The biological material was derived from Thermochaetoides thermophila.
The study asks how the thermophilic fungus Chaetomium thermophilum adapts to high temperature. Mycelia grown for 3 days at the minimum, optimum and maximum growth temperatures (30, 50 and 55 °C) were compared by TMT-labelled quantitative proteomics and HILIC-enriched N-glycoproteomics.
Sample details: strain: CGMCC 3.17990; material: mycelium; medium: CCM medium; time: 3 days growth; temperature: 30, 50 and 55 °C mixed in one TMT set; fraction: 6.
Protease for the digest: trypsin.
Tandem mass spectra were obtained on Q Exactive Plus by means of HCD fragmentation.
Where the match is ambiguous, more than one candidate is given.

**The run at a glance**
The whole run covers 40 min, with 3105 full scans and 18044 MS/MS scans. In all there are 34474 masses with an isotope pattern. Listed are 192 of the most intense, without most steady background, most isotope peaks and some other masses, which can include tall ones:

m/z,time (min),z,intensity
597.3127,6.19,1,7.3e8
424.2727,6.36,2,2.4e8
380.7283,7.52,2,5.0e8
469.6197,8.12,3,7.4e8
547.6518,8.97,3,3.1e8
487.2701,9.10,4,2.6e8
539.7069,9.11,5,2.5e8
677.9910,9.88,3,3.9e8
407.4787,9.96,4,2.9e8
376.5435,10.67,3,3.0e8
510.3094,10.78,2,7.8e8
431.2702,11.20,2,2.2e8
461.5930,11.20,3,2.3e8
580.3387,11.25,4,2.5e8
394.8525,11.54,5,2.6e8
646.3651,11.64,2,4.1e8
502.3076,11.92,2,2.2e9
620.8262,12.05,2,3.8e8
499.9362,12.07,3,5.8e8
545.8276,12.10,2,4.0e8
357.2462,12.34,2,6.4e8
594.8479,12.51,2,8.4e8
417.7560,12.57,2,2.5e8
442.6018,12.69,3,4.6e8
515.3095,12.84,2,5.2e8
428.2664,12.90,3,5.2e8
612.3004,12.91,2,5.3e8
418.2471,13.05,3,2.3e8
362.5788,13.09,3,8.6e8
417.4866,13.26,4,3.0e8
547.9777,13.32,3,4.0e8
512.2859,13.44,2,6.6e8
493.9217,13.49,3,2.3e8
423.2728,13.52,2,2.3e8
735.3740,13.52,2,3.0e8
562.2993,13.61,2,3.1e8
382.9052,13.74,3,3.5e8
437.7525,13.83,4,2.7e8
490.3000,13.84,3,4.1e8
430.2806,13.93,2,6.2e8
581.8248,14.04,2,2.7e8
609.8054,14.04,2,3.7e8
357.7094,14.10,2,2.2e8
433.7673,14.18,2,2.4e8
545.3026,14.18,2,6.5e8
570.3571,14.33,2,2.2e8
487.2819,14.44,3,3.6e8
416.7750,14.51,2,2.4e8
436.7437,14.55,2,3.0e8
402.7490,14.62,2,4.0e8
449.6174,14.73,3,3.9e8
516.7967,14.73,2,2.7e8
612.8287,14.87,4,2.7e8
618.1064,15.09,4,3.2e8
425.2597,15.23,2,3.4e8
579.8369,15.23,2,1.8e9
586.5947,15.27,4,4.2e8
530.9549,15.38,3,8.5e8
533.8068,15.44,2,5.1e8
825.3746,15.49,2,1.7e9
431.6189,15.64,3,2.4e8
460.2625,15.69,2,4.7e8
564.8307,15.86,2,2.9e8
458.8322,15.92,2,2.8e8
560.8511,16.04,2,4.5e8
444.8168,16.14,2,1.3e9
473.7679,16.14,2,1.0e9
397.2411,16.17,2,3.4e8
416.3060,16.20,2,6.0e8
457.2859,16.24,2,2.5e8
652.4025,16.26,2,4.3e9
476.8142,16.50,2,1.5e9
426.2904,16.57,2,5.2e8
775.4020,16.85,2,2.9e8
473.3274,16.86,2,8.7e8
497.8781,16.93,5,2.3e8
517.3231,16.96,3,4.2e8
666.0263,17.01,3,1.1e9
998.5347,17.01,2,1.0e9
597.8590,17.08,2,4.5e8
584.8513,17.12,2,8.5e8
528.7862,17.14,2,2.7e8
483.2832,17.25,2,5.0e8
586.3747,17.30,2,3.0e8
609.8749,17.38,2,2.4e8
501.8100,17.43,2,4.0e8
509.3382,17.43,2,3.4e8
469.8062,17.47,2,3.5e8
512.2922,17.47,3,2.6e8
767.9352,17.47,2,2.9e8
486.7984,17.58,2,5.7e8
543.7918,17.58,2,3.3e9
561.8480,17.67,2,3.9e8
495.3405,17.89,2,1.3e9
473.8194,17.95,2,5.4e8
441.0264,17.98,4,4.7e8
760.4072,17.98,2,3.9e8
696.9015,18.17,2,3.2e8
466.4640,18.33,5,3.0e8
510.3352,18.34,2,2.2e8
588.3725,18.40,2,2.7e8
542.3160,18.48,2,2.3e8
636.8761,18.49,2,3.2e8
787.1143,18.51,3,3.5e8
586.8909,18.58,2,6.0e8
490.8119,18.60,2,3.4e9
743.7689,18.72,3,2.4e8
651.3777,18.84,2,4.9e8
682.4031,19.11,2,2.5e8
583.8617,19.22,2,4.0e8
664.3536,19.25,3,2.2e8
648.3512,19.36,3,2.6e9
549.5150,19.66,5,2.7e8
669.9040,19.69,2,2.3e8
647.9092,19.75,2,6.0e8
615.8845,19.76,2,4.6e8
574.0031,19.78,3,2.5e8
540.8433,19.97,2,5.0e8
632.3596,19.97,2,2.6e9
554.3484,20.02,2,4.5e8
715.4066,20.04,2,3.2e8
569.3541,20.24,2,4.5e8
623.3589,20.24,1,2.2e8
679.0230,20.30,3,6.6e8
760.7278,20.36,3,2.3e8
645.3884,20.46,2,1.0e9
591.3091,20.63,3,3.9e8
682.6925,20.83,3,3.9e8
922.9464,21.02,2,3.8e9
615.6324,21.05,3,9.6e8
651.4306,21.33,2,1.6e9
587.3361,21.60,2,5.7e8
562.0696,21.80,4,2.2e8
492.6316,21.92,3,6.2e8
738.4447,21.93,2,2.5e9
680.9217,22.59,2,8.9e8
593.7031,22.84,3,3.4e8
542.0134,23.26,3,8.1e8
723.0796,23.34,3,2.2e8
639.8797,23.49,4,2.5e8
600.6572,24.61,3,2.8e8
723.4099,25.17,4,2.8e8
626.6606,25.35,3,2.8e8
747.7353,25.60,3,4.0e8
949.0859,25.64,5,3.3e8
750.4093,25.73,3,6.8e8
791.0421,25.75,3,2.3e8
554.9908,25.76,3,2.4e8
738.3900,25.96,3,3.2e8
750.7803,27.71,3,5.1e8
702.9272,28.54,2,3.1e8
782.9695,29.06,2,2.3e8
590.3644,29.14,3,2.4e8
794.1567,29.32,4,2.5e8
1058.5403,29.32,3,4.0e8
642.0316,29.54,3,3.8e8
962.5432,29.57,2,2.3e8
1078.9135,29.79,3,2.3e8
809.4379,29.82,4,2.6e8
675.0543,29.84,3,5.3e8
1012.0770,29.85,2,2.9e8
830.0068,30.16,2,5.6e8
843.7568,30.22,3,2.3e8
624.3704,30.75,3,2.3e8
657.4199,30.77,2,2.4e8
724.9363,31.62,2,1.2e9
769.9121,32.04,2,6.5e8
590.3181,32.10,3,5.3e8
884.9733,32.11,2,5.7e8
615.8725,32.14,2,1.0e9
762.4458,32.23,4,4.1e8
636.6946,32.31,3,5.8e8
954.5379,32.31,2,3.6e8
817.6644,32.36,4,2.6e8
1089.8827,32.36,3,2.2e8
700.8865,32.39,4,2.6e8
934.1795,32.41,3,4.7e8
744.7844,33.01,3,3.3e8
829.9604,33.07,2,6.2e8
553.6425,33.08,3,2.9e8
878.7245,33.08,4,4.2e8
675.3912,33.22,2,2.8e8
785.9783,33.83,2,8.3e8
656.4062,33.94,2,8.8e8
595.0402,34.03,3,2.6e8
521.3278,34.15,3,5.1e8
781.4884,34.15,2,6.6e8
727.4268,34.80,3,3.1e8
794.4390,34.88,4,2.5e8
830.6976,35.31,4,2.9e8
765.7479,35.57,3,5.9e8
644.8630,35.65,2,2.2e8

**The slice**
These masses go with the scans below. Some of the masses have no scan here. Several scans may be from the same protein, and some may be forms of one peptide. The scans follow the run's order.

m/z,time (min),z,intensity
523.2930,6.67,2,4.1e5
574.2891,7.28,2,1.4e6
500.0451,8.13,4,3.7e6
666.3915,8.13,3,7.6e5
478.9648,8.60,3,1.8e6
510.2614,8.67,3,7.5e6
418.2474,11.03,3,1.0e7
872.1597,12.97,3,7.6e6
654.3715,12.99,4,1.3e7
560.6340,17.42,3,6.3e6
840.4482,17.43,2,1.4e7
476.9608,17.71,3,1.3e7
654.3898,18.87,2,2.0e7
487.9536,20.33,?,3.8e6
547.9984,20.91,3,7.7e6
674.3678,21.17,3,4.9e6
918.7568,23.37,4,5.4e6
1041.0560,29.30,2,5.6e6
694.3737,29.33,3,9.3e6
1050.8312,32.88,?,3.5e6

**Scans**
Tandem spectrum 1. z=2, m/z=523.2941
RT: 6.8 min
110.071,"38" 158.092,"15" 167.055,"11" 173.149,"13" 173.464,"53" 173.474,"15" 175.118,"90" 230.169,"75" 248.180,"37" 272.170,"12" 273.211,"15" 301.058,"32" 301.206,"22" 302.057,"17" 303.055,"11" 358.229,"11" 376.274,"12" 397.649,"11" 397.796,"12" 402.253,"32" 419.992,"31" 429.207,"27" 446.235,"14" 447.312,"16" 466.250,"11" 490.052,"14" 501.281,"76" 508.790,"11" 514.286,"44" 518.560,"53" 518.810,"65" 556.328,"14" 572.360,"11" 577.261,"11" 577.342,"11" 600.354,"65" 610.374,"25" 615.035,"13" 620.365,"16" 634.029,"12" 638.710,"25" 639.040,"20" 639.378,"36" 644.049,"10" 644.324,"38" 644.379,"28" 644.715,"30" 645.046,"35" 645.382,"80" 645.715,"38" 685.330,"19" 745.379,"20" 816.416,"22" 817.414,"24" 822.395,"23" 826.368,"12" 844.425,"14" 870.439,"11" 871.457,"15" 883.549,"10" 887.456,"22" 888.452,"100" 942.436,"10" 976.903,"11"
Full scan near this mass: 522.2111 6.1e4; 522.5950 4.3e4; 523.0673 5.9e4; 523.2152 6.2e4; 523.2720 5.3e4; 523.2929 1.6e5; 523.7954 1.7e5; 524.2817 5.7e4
Best hit: [TMT6plex]-ATPTPSSR (30%)
From: SWIRM domain-containing protein (CTHT_0011140, G0S0T2, Chaetomium thermophilum), if the peptide is right
Fragment annotation: 158.092 y1-17 | 175.118 y1 | 230.169 intact tag | 273.211 a1 | 301.206 b1 | 402.253 b2 | 429.207 y4-17 | 446.235 y4 | 514.286 parent-18^2 | 572.360 a4 | 600.354 b4 | 745.379 y7 | 871.457 b7

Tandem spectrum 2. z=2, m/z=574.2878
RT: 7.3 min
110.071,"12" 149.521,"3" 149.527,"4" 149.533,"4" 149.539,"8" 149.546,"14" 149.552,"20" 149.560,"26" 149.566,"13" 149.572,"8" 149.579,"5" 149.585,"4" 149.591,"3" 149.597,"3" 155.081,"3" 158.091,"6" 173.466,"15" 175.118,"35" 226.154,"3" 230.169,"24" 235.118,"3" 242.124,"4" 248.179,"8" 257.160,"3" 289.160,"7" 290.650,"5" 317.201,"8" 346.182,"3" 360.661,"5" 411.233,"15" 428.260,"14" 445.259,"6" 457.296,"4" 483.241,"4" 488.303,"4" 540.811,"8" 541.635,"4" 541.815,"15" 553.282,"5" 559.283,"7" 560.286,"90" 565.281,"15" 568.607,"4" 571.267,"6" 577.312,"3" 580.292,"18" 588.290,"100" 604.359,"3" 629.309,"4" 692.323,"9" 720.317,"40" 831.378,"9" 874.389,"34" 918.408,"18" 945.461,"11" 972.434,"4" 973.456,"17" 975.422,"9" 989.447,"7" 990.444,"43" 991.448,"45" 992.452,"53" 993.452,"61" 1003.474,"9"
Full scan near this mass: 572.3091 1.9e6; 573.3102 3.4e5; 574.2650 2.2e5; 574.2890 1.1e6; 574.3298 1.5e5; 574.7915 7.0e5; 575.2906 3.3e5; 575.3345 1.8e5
Best hit: [TMT6plex]-SQDC[Carbamidomethyl]PGVR (99%)
From: 37S ribosomal protein S12-like protein (CTHT_0037120, G0S7Q0, Chaetomium thermophilum)
Fragment annotation: 155.081 internal PG | 158.091 y1-17 | 175.118 y1 | 230.169 intact tag | 257.160 y2-17 | 317.201 b1 | 411.233 y4-17 | 428.260 y4 | 445.259 b2 | 560.286 b3 | 565.281 parent-18^2 | 571.267 y5-17 | 588.290 y5 | 692.323 a4 | 720.317 b4 | 831.378 y7 | 874.389 b6 | 945.461 a7 | 973.456 b7

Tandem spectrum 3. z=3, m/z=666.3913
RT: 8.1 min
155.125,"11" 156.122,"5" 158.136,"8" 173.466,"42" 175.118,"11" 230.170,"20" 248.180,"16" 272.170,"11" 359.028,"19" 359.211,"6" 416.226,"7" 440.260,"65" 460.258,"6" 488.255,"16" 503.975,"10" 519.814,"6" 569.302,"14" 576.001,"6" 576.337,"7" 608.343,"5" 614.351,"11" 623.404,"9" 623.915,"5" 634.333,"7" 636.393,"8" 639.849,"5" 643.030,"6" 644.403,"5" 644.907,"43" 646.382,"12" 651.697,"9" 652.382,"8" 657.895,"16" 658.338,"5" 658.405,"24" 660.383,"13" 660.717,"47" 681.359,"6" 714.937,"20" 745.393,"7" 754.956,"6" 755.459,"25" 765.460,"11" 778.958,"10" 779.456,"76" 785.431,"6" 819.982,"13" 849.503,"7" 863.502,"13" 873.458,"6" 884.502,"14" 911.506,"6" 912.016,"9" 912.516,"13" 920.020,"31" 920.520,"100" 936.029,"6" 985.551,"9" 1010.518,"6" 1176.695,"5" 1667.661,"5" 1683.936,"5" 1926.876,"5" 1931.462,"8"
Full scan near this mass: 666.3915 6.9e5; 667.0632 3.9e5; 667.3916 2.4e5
Best hit: [TMT6plex]-EEPK[TMT6plex]K[TMT6plex]EEPAPR (99%)
From: Coronin (CTHT_0070970, G0SFI7, Chaetomium thermophilum)
Fragment annotation: 175.118 y1 | 230.170 intact tag | 272.170 y2 | 359.211 b1 | 440.260 y4 | 460.258 a2 | 488.255 b2 | 503.975 y9^3 | 569.302 y5 | 660.383 parent-18^3 | 660.717 parent-17^3 | 714.937 b6^2 | 755.459 y9^2 | 779.456 b7^2 | 819.982 y10^2 | 863.502 b9^2

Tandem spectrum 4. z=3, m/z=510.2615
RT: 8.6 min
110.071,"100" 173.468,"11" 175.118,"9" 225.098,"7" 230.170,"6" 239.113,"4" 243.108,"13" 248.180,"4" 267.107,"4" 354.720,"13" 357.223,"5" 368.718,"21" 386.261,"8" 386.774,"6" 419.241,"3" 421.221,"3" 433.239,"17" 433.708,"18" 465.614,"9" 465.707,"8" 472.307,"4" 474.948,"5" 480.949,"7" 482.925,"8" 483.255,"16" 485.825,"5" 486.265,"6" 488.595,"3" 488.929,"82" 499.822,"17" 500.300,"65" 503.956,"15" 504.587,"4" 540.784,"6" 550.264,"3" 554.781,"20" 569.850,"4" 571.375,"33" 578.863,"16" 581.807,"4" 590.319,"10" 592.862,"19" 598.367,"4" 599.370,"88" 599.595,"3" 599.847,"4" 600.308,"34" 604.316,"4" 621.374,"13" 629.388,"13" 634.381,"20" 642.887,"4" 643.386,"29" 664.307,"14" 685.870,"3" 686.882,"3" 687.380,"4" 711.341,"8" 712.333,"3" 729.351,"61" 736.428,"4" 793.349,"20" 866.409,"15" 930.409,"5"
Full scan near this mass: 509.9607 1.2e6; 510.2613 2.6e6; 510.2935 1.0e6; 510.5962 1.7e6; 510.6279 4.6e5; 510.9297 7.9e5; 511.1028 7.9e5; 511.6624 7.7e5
Best hit: [TMT6plex]-GVNVHENEVM[Oxidation]R (99%)
From: Coronin (CTHT_0070970, G0SFI7, Chaetomium thermophilum)
Fragment annotation: 110.071 H immonium | 175.118 y1 | 230.170 intact tag | 239.113 internal HE-28 | 267.107 internal HE | 357.223 y3-64 | 368.718 b5^2 | 386.261 b2 | 421.221 y3 | 433.239 b6^2 | 433.708 y7-64^2 | 465.707 y7^2 | 472.307 a3 | 486.265 y4-64 | 488.929 parent-64^3 | 500.300 b3 | 504.587 parent-17^3 | 550.264 y4 | 554.781 b8^2 | 571.375 a4 | 599.370 b4 | 600.308 y5-64 | 604.316 b9^2 | 664.307 y5 | 729.351 y6-64 | 736.428 b5 | 793.349 y6 | 866.409 y7-64 | 930.409 y7

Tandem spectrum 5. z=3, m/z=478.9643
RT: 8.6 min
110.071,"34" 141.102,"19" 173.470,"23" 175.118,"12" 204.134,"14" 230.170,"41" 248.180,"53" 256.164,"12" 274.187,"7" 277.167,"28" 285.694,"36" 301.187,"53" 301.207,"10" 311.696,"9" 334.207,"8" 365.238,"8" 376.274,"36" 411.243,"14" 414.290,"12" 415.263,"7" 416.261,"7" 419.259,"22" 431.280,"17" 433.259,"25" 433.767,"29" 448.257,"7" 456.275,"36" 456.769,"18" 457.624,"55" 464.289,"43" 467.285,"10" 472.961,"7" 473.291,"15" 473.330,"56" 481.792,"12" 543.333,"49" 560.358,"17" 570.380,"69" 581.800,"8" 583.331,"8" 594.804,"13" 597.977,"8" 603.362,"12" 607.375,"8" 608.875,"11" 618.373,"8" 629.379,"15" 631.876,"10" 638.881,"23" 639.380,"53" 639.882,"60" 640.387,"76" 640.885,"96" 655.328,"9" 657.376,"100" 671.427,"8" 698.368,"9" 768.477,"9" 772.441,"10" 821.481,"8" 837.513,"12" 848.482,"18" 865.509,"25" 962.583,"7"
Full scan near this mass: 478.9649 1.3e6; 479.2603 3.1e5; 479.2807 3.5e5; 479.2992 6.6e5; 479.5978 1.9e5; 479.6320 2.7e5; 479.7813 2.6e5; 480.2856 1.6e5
Best hit: [TMT6plex]-SRPPPTPPK[TMT6plex] (99%)
From: 1-phosphatidylinositol-4-phosphate 5-kinase (CTHT_0016710, G0S2C1, Chaetomium thermophilum)
Fragment annotation: 230.170 intact tag | 277.167 b3-17^2 | 285.694 y3^2 | 334.207 b4^2 | 376.274 y1 | 433.259 b6^2 | 456.275 b2-17 | 472.961 parent-18^3 | 473.291 parent-17^3 | 473.330 y2 | 570.380 y3 | 671.427 y4 | 768.477 y5 | 837.513 a6 | 848.482 b6-17 | 865.509 b6 | 962.583 y7

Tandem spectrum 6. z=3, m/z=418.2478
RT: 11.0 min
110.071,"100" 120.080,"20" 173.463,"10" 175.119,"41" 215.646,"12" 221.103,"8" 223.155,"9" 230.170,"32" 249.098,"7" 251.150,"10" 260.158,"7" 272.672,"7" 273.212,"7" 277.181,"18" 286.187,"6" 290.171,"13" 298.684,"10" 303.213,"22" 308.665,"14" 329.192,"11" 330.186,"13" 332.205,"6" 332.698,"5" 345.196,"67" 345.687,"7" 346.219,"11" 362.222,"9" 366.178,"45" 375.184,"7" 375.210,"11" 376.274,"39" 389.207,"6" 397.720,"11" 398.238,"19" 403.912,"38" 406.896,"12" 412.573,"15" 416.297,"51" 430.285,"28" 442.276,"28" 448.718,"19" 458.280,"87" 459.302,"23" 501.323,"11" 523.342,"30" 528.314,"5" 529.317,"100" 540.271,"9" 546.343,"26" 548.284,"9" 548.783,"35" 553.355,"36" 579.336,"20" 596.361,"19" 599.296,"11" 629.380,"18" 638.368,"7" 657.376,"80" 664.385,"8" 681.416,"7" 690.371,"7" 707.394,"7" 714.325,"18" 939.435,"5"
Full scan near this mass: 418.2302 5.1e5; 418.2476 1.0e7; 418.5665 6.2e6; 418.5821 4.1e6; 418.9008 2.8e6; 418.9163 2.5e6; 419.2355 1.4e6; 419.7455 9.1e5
Best hit: no reliable match

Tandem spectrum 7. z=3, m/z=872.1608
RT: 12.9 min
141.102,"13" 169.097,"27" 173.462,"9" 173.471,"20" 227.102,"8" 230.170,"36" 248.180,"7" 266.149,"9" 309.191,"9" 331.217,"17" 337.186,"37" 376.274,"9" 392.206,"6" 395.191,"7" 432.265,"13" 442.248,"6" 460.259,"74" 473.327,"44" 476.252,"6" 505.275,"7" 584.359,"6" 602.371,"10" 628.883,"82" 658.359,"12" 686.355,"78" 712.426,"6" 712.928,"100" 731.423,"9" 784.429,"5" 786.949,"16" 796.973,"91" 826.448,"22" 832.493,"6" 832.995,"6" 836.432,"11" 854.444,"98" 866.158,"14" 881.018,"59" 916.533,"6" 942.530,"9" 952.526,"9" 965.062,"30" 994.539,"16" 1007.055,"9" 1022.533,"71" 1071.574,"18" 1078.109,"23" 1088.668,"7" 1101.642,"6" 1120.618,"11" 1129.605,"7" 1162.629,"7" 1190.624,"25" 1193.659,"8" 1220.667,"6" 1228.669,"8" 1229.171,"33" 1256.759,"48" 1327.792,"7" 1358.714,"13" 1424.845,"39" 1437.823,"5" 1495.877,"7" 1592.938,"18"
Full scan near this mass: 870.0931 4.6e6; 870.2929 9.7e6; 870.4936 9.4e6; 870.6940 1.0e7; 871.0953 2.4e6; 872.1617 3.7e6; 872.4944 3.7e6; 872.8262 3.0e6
Best hit: [TMT6plex]-TEPEPAPAPAPAPAK[TMT6plex]EEPK[TMT6plex] (99%)
From: Coronin (CTHT_0070970, G0SFI7, Chaetomium thermophilum)
Fragment annotation: 141.102 internal PA-28 | 169.097 internal PA | 227.102 internal EP | 230.170 intact tag | 266.149 internal PAP | 331.217 b1 | 337.186 internal PAPA | 376.274 y1 | 395.191 internal PEPA | 432.265 a2 | 442.248 b2-18 | 460.259 b2 | 473.327 y2 | 505.275 internal PAPAPA | 584.359 y3-18 | 602.371 y3 | 628.883 y7^2 | 658.359 a4 | 686.355 b4 | 712.928 y9^2 | 796.973 y11^2 | 826.448 a6 | 832.493 y12^2 | 832.995 y12^2 13C | 836.432 b6-18 | 854.444 b6 | 866.158 parent-18^3 | 881.018 y13^2 | 916.533 y14^2 | 942.530 b15^2 | 965.062 y15^2 | 994.539 a8 | 1007.055 b16^2 | 1022.533 b8 | 1071.574 b17^2 | 1078.109 y17^2 | 1088.668 y5 | 1162.629 a10 | 1190.624 b10 | 1256.759 y7 | 1327.792 y8 | 1358.714 b12 | 1424.845 y9 | 1495.877 y10 | 1592.938 y11

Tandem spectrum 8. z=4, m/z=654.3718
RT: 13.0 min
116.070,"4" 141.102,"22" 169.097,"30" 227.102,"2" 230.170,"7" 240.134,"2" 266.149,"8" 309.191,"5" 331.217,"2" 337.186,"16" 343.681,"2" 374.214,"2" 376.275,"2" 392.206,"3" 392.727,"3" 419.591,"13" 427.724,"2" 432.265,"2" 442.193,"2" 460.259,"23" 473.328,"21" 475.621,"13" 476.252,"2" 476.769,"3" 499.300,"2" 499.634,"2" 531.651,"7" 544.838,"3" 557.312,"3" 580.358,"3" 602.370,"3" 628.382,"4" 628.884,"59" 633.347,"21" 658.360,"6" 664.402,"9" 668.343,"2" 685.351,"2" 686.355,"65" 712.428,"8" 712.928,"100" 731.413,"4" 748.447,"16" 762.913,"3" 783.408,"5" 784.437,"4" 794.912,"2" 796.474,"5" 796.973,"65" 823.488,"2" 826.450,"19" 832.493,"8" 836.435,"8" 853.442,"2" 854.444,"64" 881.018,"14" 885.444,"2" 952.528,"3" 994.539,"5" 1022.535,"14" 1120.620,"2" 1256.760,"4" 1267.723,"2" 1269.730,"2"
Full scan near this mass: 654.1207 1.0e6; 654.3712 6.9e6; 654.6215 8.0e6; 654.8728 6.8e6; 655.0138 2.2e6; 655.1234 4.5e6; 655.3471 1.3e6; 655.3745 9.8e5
Same neutral mass as scan 7, in a different charge state and at about the same time. Recurring here: scan 7's y2, y3, y7, y7^2, y9^2, y11^2, y12^2 and y13^2.
Best hit: [TMT6plex]-TEPEPAPAPAPAPAK[TMT6plex]EEPK[TMT6plex] (99%)
From: Coronin (CTHT_0070970, G0SFI7, Chaetomium thermophilum)
Fragment annotation: 141.102 internal PA-28 | 169.097 internal PA | 227.102 internal EP | 230.170 intact tag | 240.134 internal APA | 266.149 internal PAP | 331.217 b1 | 337.186 internal PAPA | 376.275 y1 | 419.591 y7^3 | 432.265 a2 | 460.259 b2 | 473.328 y2 | 475.621 y9^3 | 499.300 y10^3 | 499.634 y10^3 13C | 531.651 y11^3 | 544.838 y5^2 | 557.312 b3 | 580.358 y6^2 | 602.370 y3 | 628.884 y7^2 | 658.360 a4 | 664.402 y8^2 | 668.343 b4-18 | 686.355 b4 | 712.928 y9^2 | 731.413 y4 | 748.447 y10^2 | 783.408 b5 | 784.437 internal PAK[TMT6plex]EE | 796.973 y11^2 | 823.488 y12-18^2 | 826.450 a6 | 832.493 y12^2 | 836.435 b6-18 | 854.444 b6 | 881.018 y13^2 | 994.539 a8 | 1022.535 b8 | 1256.760 y7

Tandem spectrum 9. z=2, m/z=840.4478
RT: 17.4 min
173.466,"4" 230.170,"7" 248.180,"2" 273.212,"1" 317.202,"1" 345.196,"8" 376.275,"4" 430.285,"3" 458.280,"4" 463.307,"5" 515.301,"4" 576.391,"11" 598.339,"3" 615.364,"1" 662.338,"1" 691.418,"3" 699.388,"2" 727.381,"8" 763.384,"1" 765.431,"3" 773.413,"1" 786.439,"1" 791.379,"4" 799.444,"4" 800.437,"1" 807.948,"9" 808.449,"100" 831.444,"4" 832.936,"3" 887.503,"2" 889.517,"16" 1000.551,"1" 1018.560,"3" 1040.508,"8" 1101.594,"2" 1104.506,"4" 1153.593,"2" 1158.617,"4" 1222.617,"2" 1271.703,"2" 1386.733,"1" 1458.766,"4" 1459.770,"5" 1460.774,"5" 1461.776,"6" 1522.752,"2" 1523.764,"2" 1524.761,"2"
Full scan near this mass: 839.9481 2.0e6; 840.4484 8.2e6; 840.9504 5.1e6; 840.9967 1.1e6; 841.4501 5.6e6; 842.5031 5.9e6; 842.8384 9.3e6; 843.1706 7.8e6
Best hit: [TMT6plex]-DLGM[Oxidation]EPTDISK[TMT6plex] (99%)
From: NADH dehydrogenase (Ubiquinone)-like protein (CTHT_0048740, G0SB35, Chaetomium thermophilum)
Fragment annotation: 230.170 intact tag | 317.202 a1 | 345.196 b1 | 376.275 y1 | 430.285 a2 | 458.280 b2 | 463.307 y2 | 515.301 b3 | 576.391 y3 | 598.339 b4-64 | 662.338 b4 | 691.418 y4 | 727.381 b5-64 | 763.384 a5 | 791.379 b5 | 808.449 parent-64^2 | 831.444 parent-18^2 | 889.517 y6 | 1000.551 y7-18 | 1018.560 y7 | 1040.508 b8-64 | 1101.594 y8-64 | 1104.506 b8 | 1153.593 b9-64 | 1158.617 y9-64 | 1222.617 y9 | 1271.703 y10-64

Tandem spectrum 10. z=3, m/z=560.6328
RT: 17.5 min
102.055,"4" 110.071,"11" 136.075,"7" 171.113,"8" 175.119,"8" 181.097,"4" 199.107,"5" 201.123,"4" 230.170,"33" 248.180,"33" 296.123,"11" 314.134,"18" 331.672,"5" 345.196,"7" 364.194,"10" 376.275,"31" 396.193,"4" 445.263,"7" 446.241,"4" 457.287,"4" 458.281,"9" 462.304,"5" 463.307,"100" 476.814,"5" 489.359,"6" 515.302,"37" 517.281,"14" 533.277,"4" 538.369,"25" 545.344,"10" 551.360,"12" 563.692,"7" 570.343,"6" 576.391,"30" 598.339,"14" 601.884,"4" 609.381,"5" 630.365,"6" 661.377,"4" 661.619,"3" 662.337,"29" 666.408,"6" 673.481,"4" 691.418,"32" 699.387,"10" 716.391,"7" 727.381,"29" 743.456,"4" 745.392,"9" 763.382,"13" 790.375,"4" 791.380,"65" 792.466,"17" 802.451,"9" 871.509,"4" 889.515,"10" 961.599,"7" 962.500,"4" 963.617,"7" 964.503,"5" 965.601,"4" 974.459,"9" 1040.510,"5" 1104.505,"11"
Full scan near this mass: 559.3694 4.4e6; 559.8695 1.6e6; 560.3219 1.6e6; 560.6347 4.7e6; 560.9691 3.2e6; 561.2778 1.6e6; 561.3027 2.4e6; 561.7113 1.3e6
Same neutral mass as scan 9, in a different charge state and at about the same time. The peaks in common include scan 9's b4, b5, b8, y1, y2, y3, y4 and y6.
Best hit: [TMT6plex]-DLGM[Oxidation]EPTDISK[TMT6plex] (99%)
From: NADH dehydrogenase (Ubiquinone)-like protein (CTHT_0048740, G0SB35, Chaetomium thermophilum)
Fragment annotation: 102.055 E immonium | 171.113 internal LG | 181.097 internal PT-18 | 199.107 internal PT | 201.123 internal IS | 230.170 intact tag | 296.123 internal PTD-18 | 314.134 internal PTD | 345.196 b1 | 376.275 y1 | 445.263 y6^2 | 458.281 b2 | 463.307 y2 | 515.302 b3 | 576.391 y3 | 598.339 b4-64 | 662.337 b4 | 691.418 y4 | 727.381 b5-64 | 763.382 a5 | 791.380 b5 | 792.466 y5 | 871.509 y6-18 | 889.515 y6 | 1040.510 b8-64 | 1104.505 b8

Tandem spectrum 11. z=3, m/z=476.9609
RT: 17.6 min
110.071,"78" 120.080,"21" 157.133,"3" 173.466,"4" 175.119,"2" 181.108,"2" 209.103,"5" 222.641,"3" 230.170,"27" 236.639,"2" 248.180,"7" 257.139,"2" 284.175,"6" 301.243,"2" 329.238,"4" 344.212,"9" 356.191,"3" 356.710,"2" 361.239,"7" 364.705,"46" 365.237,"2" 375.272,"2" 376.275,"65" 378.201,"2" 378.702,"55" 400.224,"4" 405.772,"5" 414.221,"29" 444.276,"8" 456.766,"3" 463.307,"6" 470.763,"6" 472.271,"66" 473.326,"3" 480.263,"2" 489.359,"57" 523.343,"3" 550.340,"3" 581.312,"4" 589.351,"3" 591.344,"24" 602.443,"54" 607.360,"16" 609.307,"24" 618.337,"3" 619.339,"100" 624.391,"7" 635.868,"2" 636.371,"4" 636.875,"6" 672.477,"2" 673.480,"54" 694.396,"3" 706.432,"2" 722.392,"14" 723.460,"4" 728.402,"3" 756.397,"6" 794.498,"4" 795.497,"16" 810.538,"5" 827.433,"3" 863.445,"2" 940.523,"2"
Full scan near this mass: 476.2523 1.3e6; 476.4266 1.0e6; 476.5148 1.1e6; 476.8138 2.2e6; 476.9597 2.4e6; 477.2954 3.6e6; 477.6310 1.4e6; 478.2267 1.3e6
Best hit: [TMT6plex]-NQFHALIK[TMT6plex] (99%)
From: Apurinic-apyrimidinic endonuclease 1 (CTHT_0067280, G0SGR4, Chaetomium thermophilum)
Fragment annotation: 110.071 H immonium | 120.080 F immonium | 181.108 internal HA-28 | 209.103 internal HA | 230.170 intact tag | 344.212 b1 | 376.275 y1 | 378.702 b4^2 | 405.772 y5^2 | 414.221 b5^2 | 444.276 a2 | 470.763 b6^2 | 472.271 b2 | 489.359 y2 | 591.344 a3 | 602.443 y3 | 619.339 b3 | 673.480 y4 | 728.402 a4 | 756.397 b4 | 810.538 y5 | 827.433 b5 | 940.523 b6

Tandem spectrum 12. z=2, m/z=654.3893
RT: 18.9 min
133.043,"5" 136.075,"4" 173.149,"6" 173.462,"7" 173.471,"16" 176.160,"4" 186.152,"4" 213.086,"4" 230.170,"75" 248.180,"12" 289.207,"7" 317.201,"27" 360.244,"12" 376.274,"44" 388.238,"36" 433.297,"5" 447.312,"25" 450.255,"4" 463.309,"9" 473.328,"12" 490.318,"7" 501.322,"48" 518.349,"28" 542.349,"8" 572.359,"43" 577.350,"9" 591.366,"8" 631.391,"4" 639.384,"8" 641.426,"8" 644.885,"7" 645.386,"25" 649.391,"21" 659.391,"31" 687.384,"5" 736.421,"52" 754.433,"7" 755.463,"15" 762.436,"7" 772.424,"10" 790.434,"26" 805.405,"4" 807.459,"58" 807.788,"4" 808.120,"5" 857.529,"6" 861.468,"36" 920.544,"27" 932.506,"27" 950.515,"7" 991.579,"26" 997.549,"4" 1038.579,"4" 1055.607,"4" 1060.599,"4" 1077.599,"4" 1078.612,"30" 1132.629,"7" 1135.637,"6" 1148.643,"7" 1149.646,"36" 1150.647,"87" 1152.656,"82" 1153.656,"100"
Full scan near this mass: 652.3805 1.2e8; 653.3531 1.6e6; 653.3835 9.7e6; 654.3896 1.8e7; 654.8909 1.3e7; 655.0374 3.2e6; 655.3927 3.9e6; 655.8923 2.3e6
Best hit: [TMT6plex]-SALASMAAK[TMT6plex] (99%)
From: Coronin (CTHT_0070970, G0SFI7, Chaetomium thermophilum)
Fragment annotation: 230.170 intact tag | 289.207 a1 | 317.201 b1 | 360.244 a2 | 376.274 y1 | 388.238 b2 | 447.312 y2 | 473.328 a3 | 501.322 b3 | 518.349 y3 | 572.359 b4 | 645.386 parent-18^2 | 649.391 y4 | 659.391 b5 | 736.421 y5 | 762.436 a6 | 772.424 b6-18 | 790.434 b6 | 807.459 y6 | 861.468 b7 | 920.544 y7 | 932.506 b8 | 991.579 y8

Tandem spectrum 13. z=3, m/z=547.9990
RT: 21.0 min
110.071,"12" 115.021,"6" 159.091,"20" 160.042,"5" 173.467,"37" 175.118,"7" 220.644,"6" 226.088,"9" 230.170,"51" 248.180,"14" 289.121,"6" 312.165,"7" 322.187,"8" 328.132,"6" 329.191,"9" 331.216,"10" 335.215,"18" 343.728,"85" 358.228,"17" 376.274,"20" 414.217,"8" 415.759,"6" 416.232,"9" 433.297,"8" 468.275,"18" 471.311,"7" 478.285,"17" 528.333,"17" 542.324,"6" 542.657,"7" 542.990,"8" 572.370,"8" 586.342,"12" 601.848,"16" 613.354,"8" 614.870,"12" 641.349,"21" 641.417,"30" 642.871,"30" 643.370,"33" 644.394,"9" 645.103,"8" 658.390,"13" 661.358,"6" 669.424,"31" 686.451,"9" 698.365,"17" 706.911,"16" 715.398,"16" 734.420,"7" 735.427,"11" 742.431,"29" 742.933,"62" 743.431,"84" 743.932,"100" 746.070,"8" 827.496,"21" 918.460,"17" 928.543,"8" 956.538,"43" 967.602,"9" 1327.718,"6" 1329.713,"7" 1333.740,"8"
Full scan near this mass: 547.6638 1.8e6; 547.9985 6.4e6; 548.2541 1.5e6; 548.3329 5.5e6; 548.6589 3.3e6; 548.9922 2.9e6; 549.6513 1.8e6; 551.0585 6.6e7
Best hit: [TMT6plex]-QIGLWEPGRK[TMT6plex] (99%)
From: Coronin (CTHT_0070970, G0SFI7, Chaetomium thermophilum)
Fragment annotation: 159.091 W immonium | 230.170 intact tag | 335.215 y4-17^2 | 343.728 y4^2 | 358.228 b1 | 376.274 y1 | 471.311 b2 | 528.333 b3 | 542.324 parent-17^3 | 542.657 parent-17^3 13C | 542.990 parent-17^3 13C2 | 572.370 y3-17 | 586.342 y8^2 | 641.417 b4 | 669.424 y4-17 | 686.451 y4 | 827.496 b5 | 928.543 a6 | 956.538 b6

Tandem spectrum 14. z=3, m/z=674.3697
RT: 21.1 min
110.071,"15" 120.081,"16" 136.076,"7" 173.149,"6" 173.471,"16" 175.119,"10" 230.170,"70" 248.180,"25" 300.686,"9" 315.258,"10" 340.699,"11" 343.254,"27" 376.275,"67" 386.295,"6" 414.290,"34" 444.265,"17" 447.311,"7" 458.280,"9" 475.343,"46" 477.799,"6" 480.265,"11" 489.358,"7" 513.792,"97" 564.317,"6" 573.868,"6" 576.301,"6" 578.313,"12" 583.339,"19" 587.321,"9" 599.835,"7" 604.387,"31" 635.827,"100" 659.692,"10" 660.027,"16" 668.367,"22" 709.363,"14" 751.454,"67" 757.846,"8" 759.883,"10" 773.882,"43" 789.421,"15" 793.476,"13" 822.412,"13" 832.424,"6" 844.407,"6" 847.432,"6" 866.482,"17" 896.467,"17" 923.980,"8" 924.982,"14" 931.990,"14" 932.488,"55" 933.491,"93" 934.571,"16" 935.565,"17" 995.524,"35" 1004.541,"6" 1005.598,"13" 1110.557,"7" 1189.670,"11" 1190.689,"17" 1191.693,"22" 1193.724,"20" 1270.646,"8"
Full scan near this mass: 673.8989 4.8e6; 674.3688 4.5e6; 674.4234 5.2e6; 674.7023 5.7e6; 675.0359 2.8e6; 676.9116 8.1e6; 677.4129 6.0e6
Best hit: [TMT6plex]-VDRPLTDEDFEVK[TMT6plex] (99%)
From: 1-phosphatidylinositol-4-phosphate 5-kinase (CTHT_0016710, G0S2C1, Chaetomium thermophilum)
Fragment annotation: 120.081 F immonium | 230.170 intact tag | 300.686 b3^2 | 340.699 b4-17^2 | 376.275 y1 | 444.265 b2 | 475.343 y2 | 513.792 b7^2 | 578.313 b8^2 | 583.339 b3-17 | 604.387 y3 | 635.827 b9^2 | 668.367 parent-18^3 | 709.363 b10^2 | 751.454 y4 | 773.882 b11^2 | 789.421 y11^2 | 793.476 b5-17 | 866.482 y5 | 995.524 y6 | 1110.557 y7 | 1270.646 b9

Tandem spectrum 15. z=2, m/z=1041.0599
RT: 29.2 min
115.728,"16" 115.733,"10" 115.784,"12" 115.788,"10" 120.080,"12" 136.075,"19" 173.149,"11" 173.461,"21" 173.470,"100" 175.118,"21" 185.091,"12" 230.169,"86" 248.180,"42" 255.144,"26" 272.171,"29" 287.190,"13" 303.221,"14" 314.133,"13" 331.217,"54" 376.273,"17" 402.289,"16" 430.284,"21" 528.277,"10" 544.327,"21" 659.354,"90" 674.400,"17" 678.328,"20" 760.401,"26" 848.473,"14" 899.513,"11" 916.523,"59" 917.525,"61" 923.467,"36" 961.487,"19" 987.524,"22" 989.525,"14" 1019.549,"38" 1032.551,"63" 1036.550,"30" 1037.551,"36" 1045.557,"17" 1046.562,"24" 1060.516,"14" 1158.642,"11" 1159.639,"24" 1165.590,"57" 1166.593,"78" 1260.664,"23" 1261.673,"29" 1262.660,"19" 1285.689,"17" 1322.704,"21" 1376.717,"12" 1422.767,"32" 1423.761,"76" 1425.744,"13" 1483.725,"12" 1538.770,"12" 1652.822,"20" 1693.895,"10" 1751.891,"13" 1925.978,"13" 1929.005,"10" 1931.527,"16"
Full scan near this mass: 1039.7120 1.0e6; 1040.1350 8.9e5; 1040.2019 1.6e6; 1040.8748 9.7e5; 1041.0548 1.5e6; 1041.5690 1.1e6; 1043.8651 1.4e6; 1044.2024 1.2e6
Best hit: [TMT6plex]-TVNDTYIEPISFTVPR (99%)
From: Coronin (CTHT_0070970, G0SFI7, Chaetomium thermophilum)
Fragment annotation: 120.080 F immonium | 136.075 Y immonium | 175.118 y1 | 230.169 intact tag | 255.144 y2-17 | 272.171 y2 | 303.221 a1 | 331.217 b1 | 402.289 a2 | 430.284 b2 | 544.327 b3 | 659.354 b4 | 760.401 b5 | 916.523 y8 | 917.525 y8 13C | 923.467 b6 | 1032.551 parent-17^2 | 1036.550 b7 | 1037.551 b7 13C | 1045.557 y9 | 1158.642 y10 | 1165.590 b8 | 1166.593 b8 13C | 1422.767 y12

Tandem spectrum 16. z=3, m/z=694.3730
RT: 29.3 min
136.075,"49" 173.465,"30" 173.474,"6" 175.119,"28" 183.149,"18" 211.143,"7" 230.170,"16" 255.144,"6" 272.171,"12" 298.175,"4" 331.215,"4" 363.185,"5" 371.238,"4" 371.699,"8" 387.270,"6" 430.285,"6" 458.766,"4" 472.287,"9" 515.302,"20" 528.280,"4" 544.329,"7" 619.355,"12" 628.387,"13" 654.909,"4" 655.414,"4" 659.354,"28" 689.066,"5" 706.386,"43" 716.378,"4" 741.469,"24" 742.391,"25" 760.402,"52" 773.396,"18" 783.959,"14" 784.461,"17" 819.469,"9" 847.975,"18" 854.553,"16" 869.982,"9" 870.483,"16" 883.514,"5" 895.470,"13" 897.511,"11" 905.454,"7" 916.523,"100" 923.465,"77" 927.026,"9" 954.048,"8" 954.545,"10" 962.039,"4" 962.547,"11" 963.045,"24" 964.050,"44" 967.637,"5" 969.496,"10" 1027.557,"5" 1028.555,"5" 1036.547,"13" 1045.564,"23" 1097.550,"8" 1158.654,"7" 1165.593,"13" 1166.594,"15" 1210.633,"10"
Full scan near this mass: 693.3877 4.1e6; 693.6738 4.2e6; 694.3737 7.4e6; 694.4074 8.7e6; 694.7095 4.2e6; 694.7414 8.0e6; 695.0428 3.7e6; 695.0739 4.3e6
The same neutral mass as scan 15, at another charge and at about the same time. The peaks in common include that scan's b6, b7, b8, y1, y2, y8, y9 and y10.
Best hit: [TMT6plex]-TVNDTYIEPISFTVPR (99%)
From: Coronin (CTHT_0070970, G0SFI7, Chaetomium thermophilum)
Fragment annotation: 136.075 Y immonium | 175.119 y1 | 183.149 internal PI-28 | 211.143 internal PI | 230.170 intact tag | 255.144 y2-17 | 272.171 y2 | 298.175 internal PIS | 331.215 b1 | 371.238 y3 | 430.285 b2 | 458.766 y8^2 | 472.287 y4 | 544.329 b3 | 619.355 y5 | 659.354 b4 | 706.386 y6 | 742.391 b5-18 | 760.402 b5 | 819.469 y7 | 895.470 a6 | 905.454 b6-18 | 916.523 y8 | 923.465 b6 | 1027.557 y9-18 | 1028.555 y9-18 13C | 1036.547 b7 | 1045.564 y9 | 1158.654 y10 | 1165.593 b8 | 1166.594 b8 13C

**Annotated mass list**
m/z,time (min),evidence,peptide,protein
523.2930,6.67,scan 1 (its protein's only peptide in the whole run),[TMT6plex]-ATPTPSSR (only a guess),"SWIRM domain-containing protein (G0S0T2), if the peptide is right (rests on one peptide)"
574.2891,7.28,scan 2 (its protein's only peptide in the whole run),[TMT6plex]-SQDC[Carbamidomethyl]PGVR,37S ribosomal protein S12-like protein (G0S7Q0) (rests on one peptide)
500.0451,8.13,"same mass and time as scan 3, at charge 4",[TMT6plex]-EEPK[TMT6plex]K[TMT6plex]EEPAPR,Coronin (G0SFI7)
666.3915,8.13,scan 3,[TMT6plex]-EEPK[TMT6plex]K[TMT6plex]EEPAPR,Coronin (G0SFI7)
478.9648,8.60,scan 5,[TMT6plex]-SRPPPTPPK[TMT6plex],1-phosphatidylinositol-4-phosphate 5-kinase (G0S2C1)
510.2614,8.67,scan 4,[TMT6plex]-GVNVHENEVM[Oxidation]R,Coronin (G0SFI7)
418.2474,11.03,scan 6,unlabelled,-
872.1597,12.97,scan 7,[TMT6plex]-TEPEPAPAPAPAPAK[TMT6plex]EEPK[TMT6plex],Coronin (G0SFI7)
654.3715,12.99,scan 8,[TMT6plex]-TEPEPAPAPAPAPAK[TMT6plex]EEPK[TMT6plex],Coronin (G0SFI7)
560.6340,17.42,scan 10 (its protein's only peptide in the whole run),[TMT6plex]-DLGM[Oxidation]EPTDISK[TMT6plex],NADH dehydrogenase (Ubiquinone)-like protein (G0SB35) (rests on one peptide)
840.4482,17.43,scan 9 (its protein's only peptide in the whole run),[TMT6plex]-DLGM[Oxidation]EPTDISK[TMT6plex],NADH dehydrogenase (Ubiquinone)-like protein (G0SB35) (rests on one peptide)
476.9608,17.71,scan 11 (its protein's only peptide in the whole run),[TMT6plex]-NQFHALIK[TMT6plex],Apurinic-apyrimidinic endonuclease 1 (G0SGR4) (rests on one peptide)
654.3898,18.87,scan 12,[TMT6plex]-SALASMAAK[TMT6plex],Coronin (G0SFI7)
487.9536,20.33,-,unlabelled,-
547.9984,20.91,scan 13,[TMT6plex]-QIGLWEPGRK[TMT6plex],Coronin (G0SFI7)
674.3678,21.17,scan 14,[TMT6plex]-VDRPLTDEDFEVK[TMT6plex],1-phosphatidylinositol-4-phosphate 5-kinase (G0S2C1)
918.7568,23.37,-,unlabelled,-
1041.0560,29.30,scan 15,[TMT6plex]-TVNDTYIEPISFTVPR,Coronin (G0SFI7)
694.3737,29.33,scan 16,[TMT6plex]-TVNDTYIEPISFTVPR,Coronin (G0SFI7)
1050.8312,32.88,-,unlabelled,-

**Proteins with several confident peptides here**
- Scans 3, 4, 7, 8, 12, 13, 15 and 16: 6 peptides of Coronin (CTHT_0070970, G0SFI7, Chaetomium thermophilum). These scans cover residues 249-258, 327-337, 341-356, 428-453 and 464-472 of its 653 residues.
- Scans 5 and 14: 2 peptides of 1-phosphatidylinositol-4-phosphate 5-kinase (CTHT_0016710, G0S2C1, Chaetomium thermophilum). These scans cover residues 357-369 and 880-888 of its 956 residues.